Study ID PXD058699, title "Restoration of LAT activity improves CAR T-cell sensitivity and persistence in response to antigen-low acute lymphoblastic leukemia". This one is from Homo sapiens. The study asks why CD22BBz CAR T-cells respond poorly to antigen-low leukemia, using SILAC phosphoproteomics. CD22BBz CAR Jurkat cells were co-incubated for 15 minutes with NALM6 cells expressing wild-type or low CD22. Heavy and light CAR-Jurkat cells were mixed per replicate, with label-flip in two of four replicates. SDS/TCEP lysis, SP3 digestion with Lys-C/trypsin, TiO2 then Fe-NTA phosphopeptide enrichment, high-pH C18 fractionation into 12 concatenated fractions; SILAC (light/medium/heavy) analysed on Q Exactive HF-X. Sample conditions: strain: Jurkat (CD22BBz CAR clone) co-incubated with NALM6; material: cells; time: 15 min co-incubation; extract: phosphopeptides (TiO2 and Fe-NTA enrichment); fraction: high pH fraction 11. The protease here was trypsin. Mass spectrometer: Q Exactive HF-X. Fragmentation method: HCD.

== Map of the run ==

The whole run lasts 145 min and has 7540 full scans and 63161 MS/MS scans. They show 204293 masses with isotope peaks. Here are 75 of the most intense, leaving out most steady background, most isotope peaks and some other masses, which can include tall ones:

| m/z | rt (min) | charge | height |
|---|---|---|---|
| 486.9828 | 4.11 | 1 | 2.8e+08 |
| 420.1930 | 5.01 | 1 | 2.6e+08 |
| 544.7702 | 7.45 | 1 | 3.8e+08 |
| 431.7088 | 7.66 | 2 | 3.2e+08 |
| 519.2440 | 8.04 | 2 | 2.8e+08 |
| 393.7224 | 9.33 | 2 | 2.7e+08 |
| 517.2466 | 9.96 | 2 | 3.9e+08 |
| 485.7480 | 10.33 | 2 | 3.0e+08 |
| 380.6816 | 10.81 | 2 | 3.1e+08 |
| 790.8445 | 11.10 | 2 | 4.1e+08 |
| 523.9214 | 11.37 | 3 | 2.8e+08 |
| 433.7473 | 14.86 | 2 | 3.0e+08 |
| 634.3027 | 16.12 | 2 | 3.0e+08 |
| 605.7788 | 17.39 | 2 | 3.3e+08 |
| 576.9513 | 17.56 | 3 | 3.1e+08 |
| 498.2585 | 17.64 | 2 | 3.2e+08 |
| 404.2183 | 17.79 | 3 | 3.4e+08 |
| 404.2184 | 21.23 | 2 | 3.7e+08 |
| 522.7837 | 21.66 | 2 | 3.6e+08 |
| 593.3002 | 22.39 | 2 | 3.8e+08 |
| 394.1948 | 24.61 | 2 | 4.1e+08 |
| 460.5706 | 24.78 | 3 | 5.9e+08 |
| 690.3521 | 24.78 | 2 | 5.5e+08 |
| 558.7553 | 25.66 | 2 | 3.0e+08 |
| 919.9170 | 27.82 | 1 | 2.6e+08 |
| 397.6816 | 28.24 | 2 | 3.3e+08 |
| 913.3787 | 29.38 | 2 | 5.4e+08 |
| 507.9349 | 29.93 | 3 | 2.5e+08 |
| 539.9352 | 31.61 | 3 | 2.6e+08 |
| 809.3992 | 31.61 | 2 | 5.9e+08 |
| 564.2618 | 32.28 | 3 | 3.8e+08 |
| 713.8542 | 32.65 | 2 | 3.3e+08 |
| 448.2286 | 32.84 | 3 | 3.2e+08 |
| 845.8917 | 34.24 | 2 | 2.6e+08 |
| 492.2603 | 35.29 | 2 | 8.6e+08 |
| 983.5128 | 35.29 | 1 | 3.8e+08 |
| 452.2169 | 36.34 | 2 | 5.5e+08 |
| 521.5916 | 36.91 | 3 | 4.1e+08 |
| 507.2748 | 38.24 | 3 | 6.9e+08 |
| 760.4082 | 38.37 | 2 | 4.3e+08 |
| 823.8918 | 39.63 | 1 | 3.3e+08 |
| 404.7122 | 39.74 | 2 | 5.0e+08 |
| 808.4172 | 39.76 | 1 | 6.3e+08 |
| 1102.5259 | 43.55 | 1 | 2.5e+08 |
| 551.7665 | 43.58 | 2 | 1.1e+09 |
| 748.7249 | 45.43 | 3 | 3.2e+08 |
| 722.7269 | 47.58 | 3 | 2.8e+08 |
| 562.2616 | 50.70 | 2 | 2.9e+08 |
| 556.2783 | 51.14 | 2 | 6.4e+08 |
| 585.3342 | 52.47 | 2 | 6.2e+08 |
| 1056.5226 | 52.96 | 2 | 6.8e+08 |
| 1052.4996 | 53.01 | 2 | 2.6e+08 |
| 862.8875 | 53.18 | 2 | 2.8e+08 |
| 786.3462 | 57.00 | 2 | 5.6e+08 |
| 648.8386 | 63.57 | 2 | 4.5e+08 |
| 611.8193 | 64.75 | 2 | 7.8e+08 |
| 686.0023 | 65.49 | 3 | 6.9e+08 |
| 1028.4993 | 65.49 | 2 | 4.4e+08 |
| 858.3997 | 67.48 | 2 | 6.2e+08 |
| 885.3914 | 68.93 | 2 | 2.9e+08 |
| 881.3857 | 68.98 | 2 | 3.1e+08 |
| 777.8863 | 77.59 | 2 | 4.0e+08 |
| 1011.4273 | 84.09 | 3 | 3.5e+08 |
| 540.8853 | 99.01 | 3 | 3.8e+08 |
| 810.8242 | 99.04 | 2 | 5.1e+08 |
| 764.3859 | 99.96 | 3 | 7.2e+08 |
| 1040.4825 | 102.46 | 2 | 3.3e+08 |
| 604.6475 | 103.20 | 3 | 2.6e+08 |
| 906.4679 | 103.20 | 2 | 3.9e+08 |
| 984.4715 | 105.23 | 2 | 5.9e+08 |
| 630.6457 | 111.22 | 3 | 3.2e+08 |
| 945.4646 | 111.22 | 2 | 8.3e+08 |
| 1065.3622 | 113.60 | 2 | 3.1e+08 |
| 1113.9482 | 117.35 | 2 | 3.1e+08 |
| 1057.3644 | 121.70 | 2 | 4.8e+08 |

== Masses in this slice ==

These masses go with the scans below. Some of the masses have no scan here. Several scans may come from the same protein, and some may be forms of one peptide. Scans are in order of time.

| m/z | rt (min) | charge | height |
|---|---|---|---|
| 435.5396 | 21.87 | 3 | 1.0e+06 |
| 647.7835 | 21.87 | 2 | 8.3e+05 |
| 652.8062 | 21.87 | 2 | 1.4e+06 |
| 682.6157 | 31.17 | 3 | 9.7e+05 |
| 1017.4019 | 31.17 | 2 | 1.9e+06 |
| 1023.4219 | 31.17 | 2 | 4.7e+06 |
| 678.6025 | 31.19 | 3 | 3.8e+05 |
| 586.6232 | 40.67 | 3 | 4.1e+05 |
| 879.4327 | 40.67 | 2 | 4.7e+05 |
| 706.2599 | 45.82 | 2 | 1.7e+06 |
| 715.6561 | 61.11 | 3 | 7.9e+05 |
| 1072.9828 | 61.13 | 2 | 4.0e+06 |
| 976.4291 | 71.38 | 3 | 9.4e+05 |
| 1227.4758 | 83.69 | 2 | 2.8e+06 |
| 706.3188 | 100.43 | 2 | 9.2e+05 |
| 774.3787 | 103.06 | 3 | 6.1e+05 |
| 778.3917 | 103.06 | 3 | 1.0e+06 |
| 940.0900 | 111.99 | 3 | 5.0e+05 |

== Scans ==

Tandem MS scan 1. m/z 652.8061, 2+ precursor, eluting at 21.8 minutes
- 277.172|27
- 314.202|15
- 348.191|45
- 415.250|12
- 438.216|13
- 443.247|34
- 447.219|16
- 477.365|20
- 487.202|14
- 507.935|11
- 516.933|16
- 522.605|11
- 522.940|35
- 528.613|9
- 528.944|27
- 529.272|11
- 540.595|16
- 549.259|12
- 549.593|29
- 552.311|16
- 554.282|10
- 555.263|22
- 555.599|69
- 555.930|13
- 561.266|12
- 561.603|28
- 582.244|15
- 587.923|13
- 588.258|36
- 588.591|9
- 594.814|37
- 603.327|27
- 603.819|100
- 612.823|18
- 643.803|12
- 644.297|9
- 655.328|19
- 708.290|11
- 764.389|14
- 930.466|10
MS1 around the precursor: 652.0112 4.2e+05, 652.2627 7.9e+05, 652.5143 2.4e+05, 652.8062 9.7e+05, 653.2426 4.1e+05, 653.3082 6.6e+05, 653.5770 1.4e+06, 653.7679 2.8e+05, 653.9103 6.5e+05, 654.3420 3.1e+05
Call: R[Label:13C(6)]NPS[Phospho]PDHTYK[Label:2H(4)]
Confidence in the match: high, 99%
Other candidates: nothing close
Protein: U2 small nuclear ribonucleoprotein auxiliary factor 35 kDa subunit-related protein 1 (ZRSR2P1, Q15695)
Fragment assignments: 314.202 is y2, 415.250 is y3, 552.311 is y4, 764.389 is y6, 277.172 is b2, 930.466 is y8-H3PO4, 443.247 is b4-H3PO4, 655.328 is b6-H3PO4, 447.219 is b8-H3PO4++, 487.202 is b8-H2O++, 603.819 is prec-H3PO4++, 643.803 is prec-H2O++, 644.297 is prec-NH3++

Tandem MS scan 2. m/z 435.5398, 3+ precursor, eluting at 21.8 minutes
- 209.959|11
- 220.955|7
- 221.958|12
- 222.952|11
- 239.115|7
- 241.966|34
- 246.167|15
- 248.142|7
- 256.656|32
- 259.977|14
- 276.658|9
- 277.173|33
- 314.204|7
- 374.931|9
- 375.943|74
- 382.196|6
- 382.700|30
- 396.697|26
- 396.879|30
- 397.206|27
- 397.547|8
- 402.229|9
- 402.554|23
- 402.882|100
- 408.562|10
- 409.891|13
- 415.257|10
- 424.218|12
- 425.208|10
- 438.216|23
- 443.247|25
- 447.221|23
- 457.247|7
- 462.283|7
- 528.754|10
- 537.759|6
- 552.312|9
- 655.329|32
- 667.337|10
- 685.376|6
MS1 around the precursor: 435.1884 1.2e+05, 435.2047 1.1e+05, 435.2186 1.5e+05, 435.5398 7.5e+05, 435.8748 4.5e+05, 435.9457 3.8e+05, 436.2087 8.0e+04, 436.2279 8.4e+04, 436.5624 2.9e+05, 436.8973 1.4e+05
The same neutral mass as scan 1, in a different charge state and at about the same time. The peaks in common include scan 1's b2, y2, y3 and y4.
Call: R[Label:13C(6)]NPS[Phospho]PDHTYK[Label:2H(4)]
Confidence in the match: high, 99%
Other candidates: nothing close
Protein: U2 small nuclear ribonucleoprotein auxiliary factor 35 kDa subunit-related protein 1 (ZRSR2P1, Q15695)
Fragment assignments: 314.204 is y2, 415.257 is y3, 552.312 is y4, 276.658 is y4++, 667.337 is y5, 382.700 is y6++, 277.173 is b2, 443.247 is b4-H3PO4, 655.329 is b6-H3PO4, 396.697 is b7-H3PO4++, 447.221 is b8-H3PO4++, 528.754 is b9-H3PO4++, 402.882 is prec-H3PO4+++, 239.115 is int(HT)

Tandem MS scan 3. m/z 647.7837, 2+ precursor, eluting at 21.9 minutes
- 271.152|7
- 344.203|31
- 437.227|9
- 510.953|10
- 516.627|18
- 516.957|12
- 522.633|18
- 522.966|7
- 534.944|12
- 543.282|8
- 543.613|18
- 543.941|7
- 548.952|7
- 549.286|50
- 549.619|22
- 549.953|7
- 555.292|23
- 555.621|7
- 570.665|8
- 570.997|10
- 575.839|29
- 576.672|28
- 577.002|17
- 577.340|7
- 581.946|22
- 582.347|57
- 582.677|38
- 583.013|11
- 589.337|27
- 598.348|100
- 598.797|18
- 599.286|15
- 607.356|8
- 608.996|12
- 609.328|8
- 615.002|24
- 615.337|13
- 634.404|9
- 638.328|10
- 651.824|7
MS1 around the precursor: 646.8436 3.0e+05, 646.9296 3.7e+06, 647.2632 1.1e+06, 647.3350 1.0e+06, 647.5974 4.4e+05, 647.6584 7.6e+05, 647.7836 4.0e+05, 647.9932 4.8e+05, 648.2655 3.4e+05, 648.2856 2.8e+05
Call: RNPS[Phospho]PDHTYK
Confidence in the match: low, 50%
Other candidates: RNPSPDHT[Phospho]YK (very low, 5%)
Too few site-determining ions to place the modification firmly.
Protein: U2 small nuclear ribonucleoprotein auxiliary factor 35 kDa subunit-related protein 1 (ZRSR2P1, Q15695), if the peptide is right
Fragment assignments (best match): 271.152 is b2, 437.227 is b4-H3PO4, 598.797 is prec-H3PO4++

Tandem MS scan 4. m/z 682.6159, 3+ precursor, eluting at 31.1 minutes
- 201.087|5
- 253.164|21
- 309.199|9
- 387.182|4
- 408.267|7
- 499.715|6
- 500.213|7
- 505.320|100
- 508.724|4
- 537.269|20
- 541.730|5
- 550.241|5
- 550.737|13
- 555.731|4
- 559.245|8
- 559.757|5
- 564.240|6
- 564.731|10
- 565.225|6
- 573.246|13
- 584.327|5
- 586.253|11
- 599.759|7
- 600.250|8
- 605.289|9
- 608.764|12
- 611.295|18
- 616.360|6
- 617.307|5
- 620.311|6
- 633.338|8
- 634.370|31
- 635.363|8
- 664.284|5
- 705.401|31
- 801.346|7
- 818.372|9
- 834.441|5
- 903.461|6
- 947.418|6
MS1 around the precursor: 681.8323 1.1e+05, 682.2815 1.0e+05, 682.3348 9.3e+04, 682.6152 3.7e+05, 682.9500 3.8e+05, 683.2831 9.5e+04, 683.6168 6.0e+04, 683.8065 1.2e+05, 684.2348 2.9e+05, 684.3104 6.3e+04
Call: QAR[Label:13C(6)]EES[Phospho]EES[Phospho]EAEPVQR[Label:13C(6)]
Confidence in the match: high, 99%
Other candidates: nothing close
Protein: HIRA-interacting protein 3 (HIRIP3, Q9BW71)
Fragment assignments: 309.199 is y2, 408.267 is y3, 505.320 is y4, 253.164 is y4++, 634.370 is y5, 705.401 is y6, 834.441 is y7, 620.311 is b5, 903.461 is y8-H3PO4, 818.372 is b7-H3PO4, 947.418 is b8-H3PO4, 201.087 is int(EA)

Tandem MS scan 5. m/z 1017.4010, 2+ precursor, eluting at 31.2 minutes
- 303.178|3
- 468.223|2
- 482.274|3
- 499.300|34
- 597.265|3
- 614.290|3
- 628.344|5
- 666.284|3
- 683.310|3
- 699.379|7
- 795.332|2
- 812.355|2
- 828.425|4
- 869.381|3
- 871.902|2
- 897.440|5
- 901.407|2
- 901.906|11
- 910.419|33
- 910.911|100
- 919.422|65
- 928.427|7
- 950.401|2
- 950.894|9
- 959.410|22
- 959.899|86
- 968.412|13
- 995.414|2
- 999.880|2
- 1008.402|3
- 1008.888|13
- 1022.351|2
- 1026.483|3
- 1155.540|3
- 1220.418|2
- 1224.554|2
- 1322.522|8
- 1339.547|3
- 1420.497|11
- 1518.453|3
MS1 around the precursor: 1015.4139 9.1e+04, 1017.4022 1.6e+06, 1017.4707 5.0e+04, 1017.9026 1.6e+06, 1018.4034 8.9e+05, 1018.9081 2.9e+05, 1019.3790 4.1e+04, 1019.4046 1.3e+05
Call: QAREES[Phospho]EES[Phospho]EAEPVQR
Confidence in the match: high, 99%
Other candidates: nothing close
Protein: HIRA-interacting protein 3 (HIRIP3, Q9BW71)
Fragment assignments: 303.178 is y2, 499.300 is y4, 628.344 is y5, 699.379 is y6, 828.425 is y7, 995.414 is y8, 1420.497 is y11, 614.290 is b5, 482.274 is y4-NH3, 897.440 is y8-H3PO4, 1026.483 is y9-H3PO4, 1155.540 is y10-H3PO4, 1322.522 is y11-H3PO4, 468.223 is b4-NH3, 597.265 is b5-NH3, 683.310 is b6-H3PO4, 812.355 is b7-H3PO4, 1022.351 is b8-NH3, 1518.453 is b12-NH3, 968.412 is prec-H3PO4++, 1008.402 is prec-H2O++, 1008.888 is prec-NH3++

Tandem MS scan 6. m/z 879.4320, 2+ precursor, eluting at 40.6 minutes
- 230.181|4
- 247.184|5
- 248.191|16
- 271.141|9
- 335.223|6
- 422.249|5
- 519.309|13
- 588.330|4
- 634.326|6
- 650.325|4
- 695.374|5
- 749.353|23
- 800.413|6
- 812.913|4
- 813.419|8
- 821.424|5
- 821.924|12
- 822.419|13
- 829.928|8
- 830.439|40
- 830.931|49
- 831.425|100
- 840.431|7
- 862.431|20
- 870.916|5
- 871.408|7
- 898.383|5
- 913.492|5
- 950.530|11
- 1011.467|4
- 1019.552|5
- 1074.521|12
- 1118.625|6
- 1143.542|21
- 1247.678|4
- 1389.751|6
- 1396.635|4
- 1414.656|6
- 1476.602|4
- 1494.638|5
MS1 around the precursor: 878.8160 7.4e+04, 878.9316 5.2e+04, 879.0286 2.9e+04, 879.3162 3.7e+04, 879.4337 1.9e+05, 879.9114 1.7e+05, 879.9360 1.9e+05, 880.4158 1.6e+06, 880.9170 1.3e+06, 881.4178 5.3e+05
Call: NGVAAEVS[Phospho]PAK[Label:2H(4)]EENPR[Label:13C(6)]
Confidence in the match: fairly high, 90%
Other candidates: nothing close
Protein: HIRA-interacting protein 3 (HIRIP3, Q9BW71)
Fragment assignments: 650.325 is y5, 950.530 is y8, 822.419 is y15++, 271.141 is b3, 1019.552 is y9-H3PO4, 1118.625 is y10-H3PO4, 1247.678 is y11-H3PO4, 1389.751 is y13-H3PO4, 695.374 is y13-H3PO4++, 830.439 is prec-H3PO4++, 870.916 is prec-NH3++

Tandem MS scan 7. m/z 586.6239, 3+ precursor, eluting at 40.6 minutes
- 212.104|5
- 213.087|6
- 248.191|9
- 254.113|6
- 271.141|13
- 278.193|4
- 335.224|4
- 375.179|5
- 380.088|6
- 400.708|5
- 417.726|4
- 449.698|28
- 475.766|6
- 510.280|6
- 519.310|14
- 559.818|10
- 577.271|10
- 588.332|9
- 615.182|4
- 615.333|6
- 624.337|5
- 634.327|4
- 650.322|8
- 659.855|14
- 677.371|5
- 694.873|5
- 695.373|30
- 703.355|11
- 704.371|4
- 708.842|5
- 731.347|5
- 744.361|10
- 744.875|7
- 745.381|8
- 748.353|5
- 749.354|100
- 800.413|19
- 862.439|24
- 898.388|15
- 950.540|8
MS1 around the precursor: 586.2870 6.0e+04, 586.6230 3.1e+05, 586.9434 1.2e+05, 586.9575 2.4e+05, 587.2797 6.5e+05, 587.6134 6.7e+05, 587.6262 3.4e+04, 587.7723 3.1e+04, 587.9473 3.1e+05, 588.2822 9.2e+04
Same neutral mass as scan 6, at another charge and at about the same time. Recurring here: that scan's b3, y5 and y8.
Call: NGVAAEVS[Phospho]PAK[Label:2H(4)]EENPR[Label:13C(6)]
Confidence in the match: high, 99%
Other candidates: nothing close
Protein: HIRA-interacting protein 3 (HIRIP3, Q9BW71)
Fragment assignments: 278.193 is y2, 650.322 is y5, 950.540 is y8, 475.766 is y8++, 708.842 is y12++, 744.361 is y13++, 271.141 is b3, 510.280 is y9-H3PO4++, 559.818 is y10-H3PO4++, 624.337 is y11-H3PO4++, 659.855 is y12-H3PO4++, 695.373 is y13-H3PO4++, 254.113 is b3-NH3

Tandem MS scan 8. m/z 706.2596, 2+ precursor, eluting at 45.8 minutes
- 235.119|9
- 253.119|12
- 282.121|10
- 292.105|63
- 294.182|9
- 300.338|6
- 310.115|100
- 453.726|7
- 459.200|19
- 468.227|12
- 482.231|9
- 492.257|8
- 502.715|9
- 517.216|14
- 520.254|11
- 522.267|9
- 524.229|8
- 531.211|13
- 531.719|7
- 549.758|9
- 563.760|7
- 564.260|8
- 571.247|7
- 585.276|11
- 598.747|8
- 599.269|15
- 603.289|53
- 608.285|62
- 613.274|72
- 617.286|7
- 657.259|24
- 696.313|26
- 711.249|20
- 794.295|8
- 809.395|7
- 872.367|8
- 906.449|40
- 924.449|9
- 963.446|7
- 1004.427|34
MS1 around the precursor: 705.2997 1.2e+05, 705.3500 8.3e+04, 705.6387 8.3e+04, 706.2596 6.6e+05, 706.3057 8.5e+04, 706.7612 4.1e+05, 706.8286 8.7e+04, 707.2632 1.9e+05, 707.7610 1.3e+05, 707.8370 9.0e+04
Call: GDHPLT[Phospho]PGS[Phospho]HYA
Confidence in the match: high, 99%
Other candidates: nothing close
Protein: Calcium release-activated calcium channel protein 1 (ORAI1, Q96D31)
Fragment assignments: 253.119 is y2, 711.249 is y6, 310.115 is b3, 520.254 is b5, 459.200 is y4-H3PO4, 613.274 is y6-H3PO4, 794.295 is y7-H3PO4, 1004.427 is y9-H3PO4, 502.715 is y9-H3PO4++, 571.247 is y10-H3PO4++, 292.105 is b3-H2O, 603.289 is b6-H3PO4, 531.211 is b10-H3PO4++, 282.121 is a3, 492.257 is a5, 657.259 is prec-H3PO4++, 235.119 is int(HP)

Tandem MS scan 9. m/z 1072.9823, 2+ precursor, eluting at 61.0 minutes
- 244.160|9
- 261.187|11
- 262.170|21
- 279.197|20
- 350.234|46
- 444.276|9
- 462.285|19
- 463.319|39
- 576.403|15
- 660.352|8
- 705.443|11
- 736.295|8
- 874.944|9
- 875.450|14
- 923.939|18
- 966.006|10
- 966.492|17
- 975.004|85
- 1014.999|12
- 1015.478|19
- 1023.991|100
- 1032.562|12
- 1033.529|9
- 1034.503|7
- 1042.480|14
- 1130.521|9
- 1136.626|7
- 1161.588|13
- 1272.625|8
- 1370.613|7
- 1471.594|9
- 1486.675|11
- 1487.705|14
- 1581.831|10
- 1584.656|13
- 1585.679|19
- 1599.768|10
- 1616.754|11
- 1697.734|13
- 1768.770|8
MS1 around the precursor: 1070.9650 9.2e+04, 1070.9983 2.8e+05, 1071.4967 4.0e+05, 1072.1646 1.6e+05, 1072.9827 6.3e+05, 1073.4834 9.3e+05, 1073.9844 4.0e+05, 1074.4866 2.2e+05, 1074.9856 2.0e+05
Call: SLK[Label:2H(4)]ES[Phospho]EQES[Phospho]EEEILAQK[Label:2H(4)]
Confidence in the match: high, 99%
Other candidates: nothing close
Protein: HIRA-interacting protein 3 (HIRIP3, Q9BW71)
Fragment assignments: 279.197 is y2, 350.234 is y3, 463.319 is y4, 576.403 is y5, 705.443 is y6, 1130.521 is y9, 462.285 is b4, 261.187 is y2-H2O, 262.170 is y2-NH3, 1032.562 is y9-H3PO4, 1161.588 is y10-H3PO4, 1370.613 is y11-NH3, 923.939 is y15-H3PO4++, 444.276 is b4-H2O, 660.352 is b6-H3PO4, 1471.594 is b12-H3PO4, 736.295 is b12-H3PO4++, 1584.656 is b13-H3PO4, 1697.734 is b14-H3PO4, 1023.991 is prec-H3PO4++

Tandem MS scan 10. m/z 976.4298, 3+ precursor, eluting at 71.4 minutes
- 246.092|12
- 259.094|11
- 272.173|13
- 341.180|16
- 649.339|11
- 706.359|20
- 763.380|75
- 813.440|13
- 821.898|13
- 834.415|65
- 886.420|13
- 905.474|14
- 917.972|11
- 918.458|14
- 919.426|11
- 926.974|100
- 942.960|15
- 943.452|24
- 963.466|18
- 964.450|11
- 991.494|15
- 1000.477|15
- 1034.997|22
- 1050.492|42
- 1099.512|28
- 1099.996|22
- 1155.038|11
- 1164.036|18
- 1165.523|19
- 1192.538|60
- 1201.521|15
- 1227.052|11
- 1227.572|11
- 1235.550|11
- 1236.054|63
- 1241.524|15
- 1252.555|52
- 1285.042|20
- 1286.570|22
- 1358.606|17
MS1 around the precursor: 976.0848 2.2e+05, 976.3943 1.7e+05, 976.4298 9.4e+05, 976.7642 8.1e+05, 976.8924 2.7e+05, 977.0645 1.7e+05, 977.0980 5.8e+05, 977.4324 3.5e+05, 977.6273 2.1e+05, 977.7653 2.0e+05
Call: LGSTSGEES[Phospho]DLER[Label:13C(6)]EVSDSEAGGGPQGER[Label:13C(6)]
Confidence in the match: high, 99%
Other candidates: nothing close
Protein: HIRA-interacting protein 3 (HIRIP3, Q9BW71)
Fragment assignments: 649.339 is y6, 706.359 is y7, 763.380 is y8, 834.415 is y9, 963.466 is y10, 1050.492 is y11, 1165.523 is y12, 1252.555 is y13, 821.898 is y16++, 886.420 is y17++, 942.960 is y18++, 1000.477 is y19++, 1241.524 is y23++, 1285.042 is y24++, 1034.997 is y20-H3PO4++, 1099.512 is y21-H3PO4++, 1164.036 is y22-H3PO4++, 1192.538 is y23-H3PO4++, 1236.054 is y24-H3PO4++, 1286.570 is y25-H3PO4++, 1358.606 is y27-H3PO4++, 341.180 is b4-H2O, 259.094 is int(EE)

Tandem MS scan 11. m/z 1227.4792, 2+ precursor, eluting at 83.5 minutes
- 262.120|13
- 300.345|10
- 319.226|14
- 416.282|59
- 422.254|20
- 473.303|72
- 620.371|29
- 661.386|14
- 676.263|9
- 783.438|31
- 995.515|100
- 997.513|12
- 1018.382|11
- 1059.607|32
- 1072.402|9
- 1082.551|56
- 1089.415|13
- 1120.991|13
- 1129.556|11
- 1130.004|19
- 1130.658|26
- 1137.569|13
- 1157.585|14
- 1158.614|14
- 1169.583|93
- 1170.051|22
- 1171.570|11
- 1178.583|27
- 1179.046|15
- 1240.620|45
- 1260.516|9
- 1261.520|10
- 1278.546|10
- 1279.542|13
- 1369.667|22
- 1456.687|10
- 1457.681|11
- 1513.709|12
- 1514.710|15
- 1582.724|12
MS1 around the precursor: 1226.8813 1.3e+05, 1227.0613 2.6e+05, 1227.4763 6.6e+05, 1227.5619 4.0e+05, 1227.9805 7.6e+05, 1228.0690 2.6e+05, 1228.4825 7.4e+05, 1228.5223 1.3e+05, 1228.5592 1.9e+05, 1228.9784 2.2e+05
Call: FNS[Phospho]ESES[Phospho]GSEASSPDYFGPPAK[Label:2H(4)]
Confidence in the match: low, 55%
Other candidates: FNSES[Phospho]ES[Phospho]GSEASSPDYFGPPAK[Label:2H(4)] (low, 40%)
Too few site-determining ions to place the modification firmly.
Protein: HIRA-interacting protein 3 (HIRIP3, Q9BW71)
Fragment assignments (best match): 319.226 is y3, 416.282 is y4, 473.303 is y5, 620.371 is y6, 783.438 is y7, 995.515 is y9, 1082.551 is y10, 1169.583 is y11, 1240.620 is y12, 1369.667 is y13, 1456.687 is y14, 1513.709 is y15, 262.120 is b2, 1582.724 is y16-H3PO4, 676.263 is b6-H3PO4, 1457.681 is y14 M+1, 1514.710 is y15 M+1

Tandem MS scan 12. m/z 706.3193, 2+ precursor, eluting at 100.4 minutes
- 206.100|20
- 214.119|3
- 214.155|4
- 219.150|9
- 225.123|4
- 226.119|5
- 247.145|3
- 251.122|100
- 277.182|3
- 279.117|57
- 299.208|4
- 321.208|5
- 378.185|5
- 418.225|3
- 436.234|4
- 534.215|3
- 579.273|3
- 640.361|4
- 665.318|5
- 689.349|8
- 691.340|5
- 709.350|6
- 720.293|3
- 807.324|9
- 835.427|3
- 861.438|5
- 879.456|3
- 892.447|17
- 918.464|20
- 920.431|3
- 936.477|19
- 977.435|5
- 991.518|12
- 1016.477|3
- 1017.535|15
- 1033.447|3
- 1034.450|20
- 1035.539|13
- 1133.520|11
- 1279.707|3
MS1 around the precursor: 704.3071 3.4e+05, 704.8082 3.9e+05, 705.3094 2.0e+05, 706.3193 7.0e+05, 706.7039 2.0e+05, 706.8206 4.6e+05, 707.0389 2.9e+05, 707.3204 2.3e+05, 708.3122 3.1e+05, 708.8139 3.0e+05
Call: MFVGGLSWDTS[Phospho]K[Label:2H(4)]
Confidence in the match: medium, 70%
Other candidates: MFVGGLSWDT[Phospho]SK[Label:2H(4)] (very low, 25%)
Too few site-determining ions to place the modification firmly.
Protein: Heterogeneous nuclear ribonucleoprotein A/B (HNRNPAB, Q99729)
Fragment assignments (best match): 534.215 is y4, 720.293 is y5, 807.324 is y6, 977.435 is y8, 1034.450 is y9, 1133.520 is y10, 279.117 is b2, 378.185 is b3, 321.208 is y3-H3PO4, 436.234 is y4-H3PO4, 709.350 is y6-H3PO4, 879.456 is y8-H3PO4, 936.477 is y9-H3PO4, 1035.539 is y10-H3PO4, 251.122 is a2, 214.119 is int(VGG), 219.150 is int(FV-CO), 247.145 is int(FV)

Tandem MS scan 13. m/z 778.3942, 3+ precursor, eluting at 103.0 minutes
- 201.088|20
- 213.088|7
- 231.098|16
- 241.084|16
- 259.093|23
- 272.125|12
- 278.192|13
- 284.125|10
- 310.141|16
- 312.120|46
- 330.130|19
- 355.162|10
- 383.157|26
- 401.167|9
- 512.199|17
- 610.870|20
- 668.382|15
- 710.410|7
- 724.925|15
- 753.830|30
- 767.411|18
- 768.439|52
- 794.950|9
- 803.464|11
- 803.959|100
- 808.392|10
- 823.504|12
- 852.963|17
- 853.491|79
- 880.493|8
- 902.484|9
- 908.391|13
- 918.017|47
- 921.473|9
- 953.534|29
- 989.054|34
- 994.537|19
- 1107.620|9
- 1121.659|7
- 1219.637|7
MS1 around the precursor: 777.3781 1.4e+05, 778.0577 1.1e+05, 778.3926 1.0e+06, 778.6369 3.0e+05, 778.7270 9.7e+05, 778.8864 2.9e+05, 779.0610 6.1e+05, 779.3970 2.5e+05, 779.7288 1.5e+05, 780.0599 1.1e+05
Call: EEAAEVASLDVANIISGS[Phospho]GR[Label:13C(6)]PR[Label:13C(6)]
Confidence in the match: low, 55%
Other candidates: EEAAEVASLDVANIIS[Phospho]GSGR[Label:13C(6)]PR[Label:13C(6)] (low, 45%)
Too few site-determining ions to place the modification firmly.
Protein: HIRA-interacting protein 3 (HIRIP3, Q9BW71)
Fragment assignments (best match): 278.192 is y2, 808.392 is y7, 921.473 is y8, 1219.637 is y11, 902.484 is y17++, 259.093 is b2, 330.130 is b3, 401.167 is b4, 710.410 is y7-H3PO4, 1121.659 is y11-H3PO4, 610.870 is y12-H3PO4++, 668.382 is y13-H3PO4++, 724.925 is y14-H3PO4++, 768.439 is y15-H3PO4++, 803.959 is y16-H3PO4++, 853.491 is y17-H3PO4++, 918.017 is y18-H3PO4++, 953.534 is y19-H3PO4++, 989.054 is y20-H3PO4++, 241.084 is b2-H2O, 312.120 is b3-H2O, 383.157 is b4-H2O, 512.199 is b5-H2O, 231.098 is a2, 201.088 is int(EA), 272.125 is int(EAA)

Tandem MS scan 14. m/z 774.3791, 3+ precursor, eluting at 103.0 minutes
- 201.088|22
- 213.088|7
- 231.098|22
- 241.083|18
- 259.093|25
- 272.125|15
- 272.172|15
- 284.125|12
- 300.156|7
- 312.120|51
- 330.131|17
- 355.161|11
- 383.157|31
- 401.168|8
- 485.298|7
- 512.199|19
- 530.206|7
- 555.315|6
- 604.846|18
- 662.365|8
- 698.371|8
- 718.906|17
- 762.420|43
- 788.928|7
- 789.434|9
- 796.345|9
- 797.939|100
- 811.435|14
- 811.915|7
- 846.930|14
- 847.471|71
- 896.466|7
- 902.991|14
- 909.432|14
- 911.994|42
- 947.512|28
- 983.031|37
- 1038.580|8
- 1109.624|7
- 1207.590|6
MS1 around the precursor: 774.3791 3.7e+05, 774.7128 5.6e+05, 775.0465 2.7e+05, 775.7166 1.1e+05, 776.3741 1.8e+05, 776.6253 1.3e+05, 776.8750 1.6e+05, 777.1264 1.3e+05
Call: EEAAEVASLDVANIISGS[Phospho]GRPR
Confidence in the match: fairly high, 85%
Other candidates: EEAAEVASLDVANIIS[Phospho]GSGRPR (very low, 15%)
Too few site-determining ions to place the modification firmly.
Protein: HIRA-interacting protein 3 (HIRIP3, Q9BW71)
Fragment assignments (best match): 272.172 is y2, 485.298 is y4, 355.161 is y6++, 796.345 is y7, 909.432 is y8, 1207.590 is y11, 846.930 is y16++, 896.466 is y17++, 259.093 is b2, 330.131 is b3, 401.168 is b4, 530.206 is b5, 698.371 is y7-H3PO4, 1038.580 is y10-H3PO4, 1109.624 is y11-H3PO4, 555.315 is y11-H3PO4++, 604.846 is y12-H3PO4++, 662.365 is y13-H3PO4++, 718.906 is y14-H3PO4++, 762.420 is y15-H3PO4++, 797.939 is y16-H3PO4++, 847.471 is y17-H3PO4++, 911.994 is y18-H3PO4++, 947.512 is y19-H3PO4++, 983.031 is y20-H3PO4++, 241.083 is b2-H2O, 312.120 is b3-H2O, 383.157 is b4-H2O, 512.199 is b5-H2O, 231.098 is a2, 201.088 is int(EA), 272.125 is int(EAA), 300.156 is int(AEV)

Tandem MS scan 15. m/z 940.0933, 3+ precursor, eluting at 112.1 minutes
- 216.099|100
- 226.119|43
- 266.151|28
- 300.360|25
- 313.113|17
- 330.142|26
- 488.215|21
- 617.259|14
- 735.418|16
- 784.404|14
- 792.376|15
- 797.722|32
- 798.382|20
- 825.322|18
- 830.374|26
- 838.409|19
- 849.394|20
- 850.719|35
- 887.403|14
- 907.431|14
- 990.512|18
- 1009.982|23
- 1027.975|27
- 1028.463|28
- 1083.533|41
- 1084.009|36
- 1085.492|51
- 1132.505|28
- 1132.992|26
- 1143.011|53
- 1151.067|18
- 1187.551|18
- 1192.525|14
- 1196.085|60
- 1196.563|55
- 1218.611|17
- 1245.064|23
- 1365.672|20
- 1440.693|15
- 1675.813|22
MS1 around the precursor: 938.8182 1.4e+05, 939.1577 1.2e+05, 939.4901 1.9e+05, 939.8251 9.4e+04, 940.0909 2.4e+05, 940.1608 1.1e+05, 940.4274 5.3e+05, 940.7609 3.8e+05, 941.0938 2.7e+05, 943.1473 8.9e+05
Call: TNNPQFDEVFYFEVTR[Label:13C(6)]PC[Carbamidomethyl]SYS[Phospho]K[Label:2H(4)]
Confidence in the match: low, 55%
Other candidates: TNNPQFDEVFYFEVTR[Label:13C(6)]PC[Carbamidomethyl]S[Phospho]YSK[Label:2H(4)] (low, 40%)
Too few site-determining ions to place the modification firmly.
Protein: Ras GTPase-activating protein 3 (RASA3, Q14644)
Fragment assignments (best match): 825.322 is y6, 1187.551 is y9, 887.403 is y13++, 1132.505 is y17++, 1245.064 is y19++, 830.374 is y19+++, 216.099 is b2, 330.142 is b3, 1192.525 is b10, 990.512 is y8-H3PO4, 1218.611 is y10-H3PO4, 1675.813 is y13-H3PO4, 838.409 is y13-H3PO4++, 1009.982 is y16-H3PO4++, 1196.085 is y19-H3PO4++, 313.113 is b3-NH3, 907.431 is prec-H3PO4+++, 226.119 is int(PQ), 488.215 is int(PQFD), 617.259 is int(PQFDE)

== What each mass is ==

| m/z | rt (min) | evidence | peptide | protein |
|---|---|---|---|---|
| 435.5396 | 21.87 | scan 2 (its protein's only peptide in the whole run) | R[Label:13C(6)]NPS[Phospho]PDHTYK[Label:2H(4)] | ZRSR2P1 (rests on one peptide) |
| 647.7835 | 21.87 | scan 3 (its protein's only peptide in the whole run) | RNPS[Phospho]PDHTYK (uncertain) | ZRSR2P1, if the peptide is right (rests on one peptide) |
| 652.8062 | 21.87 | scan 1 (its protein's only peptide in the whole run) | R[Label:13C(6)]NPS[Phospho]PDHTYK[Label:2H(4)] | ZRSR2P1 (rests on one peptide) |
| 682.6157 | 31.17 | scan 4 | QAR[Label:13C(6)]EES[Phospho]EES[Phospho]EAEPVQR[Label:13C(6)] | HIRIP3 |
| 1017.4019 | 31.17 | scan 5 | QAREES[Phospho]EES[Phospho]EAEPVQR | HIRIP3 |
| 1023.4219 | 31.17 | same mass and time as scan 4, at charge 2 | QAR[Label:13C(6)]EES[Phospho]EES[Phospho]EAEPVQR[Label:13C(6)] | HIRIP3 |
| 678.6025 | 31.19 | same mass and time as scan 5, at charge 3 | QAREES[Phospho]EES[Phospho]EAEPVQR | HIRIP3 |
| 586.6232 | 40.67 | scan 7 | NGVAAEVS[Phospho]PAK[Label:2H(4)]EENPR[Label:13C(6)] | HIRIP3 |
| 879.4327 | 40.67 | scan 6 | NGVAAEVS[Phospho]PAK[Label:2H(4)]EENPR[Label:13C(6)] | HIRIP3 |
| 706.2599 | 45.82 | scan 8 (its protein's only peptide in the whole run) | GDHPLT[Phospho]PGS[Phospho]HYA | ORAI1 (rests on one peptide) |
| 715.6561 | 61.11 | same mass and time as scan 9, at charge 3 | SLK[Label:2H(4)]ES[Phospho]EQES[Phospho]EEEILAQK[Label:2H(4)] | HIRIP3 |
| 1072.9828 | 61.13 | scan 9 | SLK[Label:2H(4)]ES[Phospho]EQES[Phospho]EEEILAQK[Label:2H(4)] | HIRIP3 |
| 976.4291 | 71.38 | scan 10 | LGSTSGEES[Phospho]DLER[Label:13C(6)]EVSDSEAGGGPQGER[Label:13C(6)] | HIRIP3 |
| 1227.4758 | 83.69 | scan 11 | FNS[Phospho]ESES[Phospho]GSEASSPDYFGPPAK[Label:2H(4)] (site uncertain) | HIRIP3 |
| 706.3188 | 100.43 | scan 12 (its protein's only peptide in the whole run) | MFVGGLSWDTS[Phospho]K[Label:2H(4)] (site uncertain) | HNRNPAB (rests on one peptide) |
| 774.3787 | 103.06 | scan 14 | EEAAEVASLDVANIISGS[Phospho]GRPR (site uncertain) | HIRIP3 |
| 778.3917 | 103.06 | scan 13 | EEAAEVASLDVANIISGS[Phospho]GR[Label:13C(6)]PR[Label:13C(6)] (site uncertain) | HIRIP3 |
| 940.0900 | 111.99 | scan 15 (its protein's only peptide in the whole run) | TNNPQFDEVFYFEVTR[Label:13C(6)]PC[Carbamidomethyl]SYS[Phospho]K[Label:2H(4)] (site uncertain) | RASA3 (rests on one peptide) |

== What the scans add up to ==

- Scans 4, 5, 6, 7, 9, 10, 11, 13 and 14: 6 peptides of HIRA-interacting protein 3 (HIRIP3, Q9BW71). These scans cover residues 96-133, 191-206, 219-235, 355-382 and 485-506 of its 556 residues.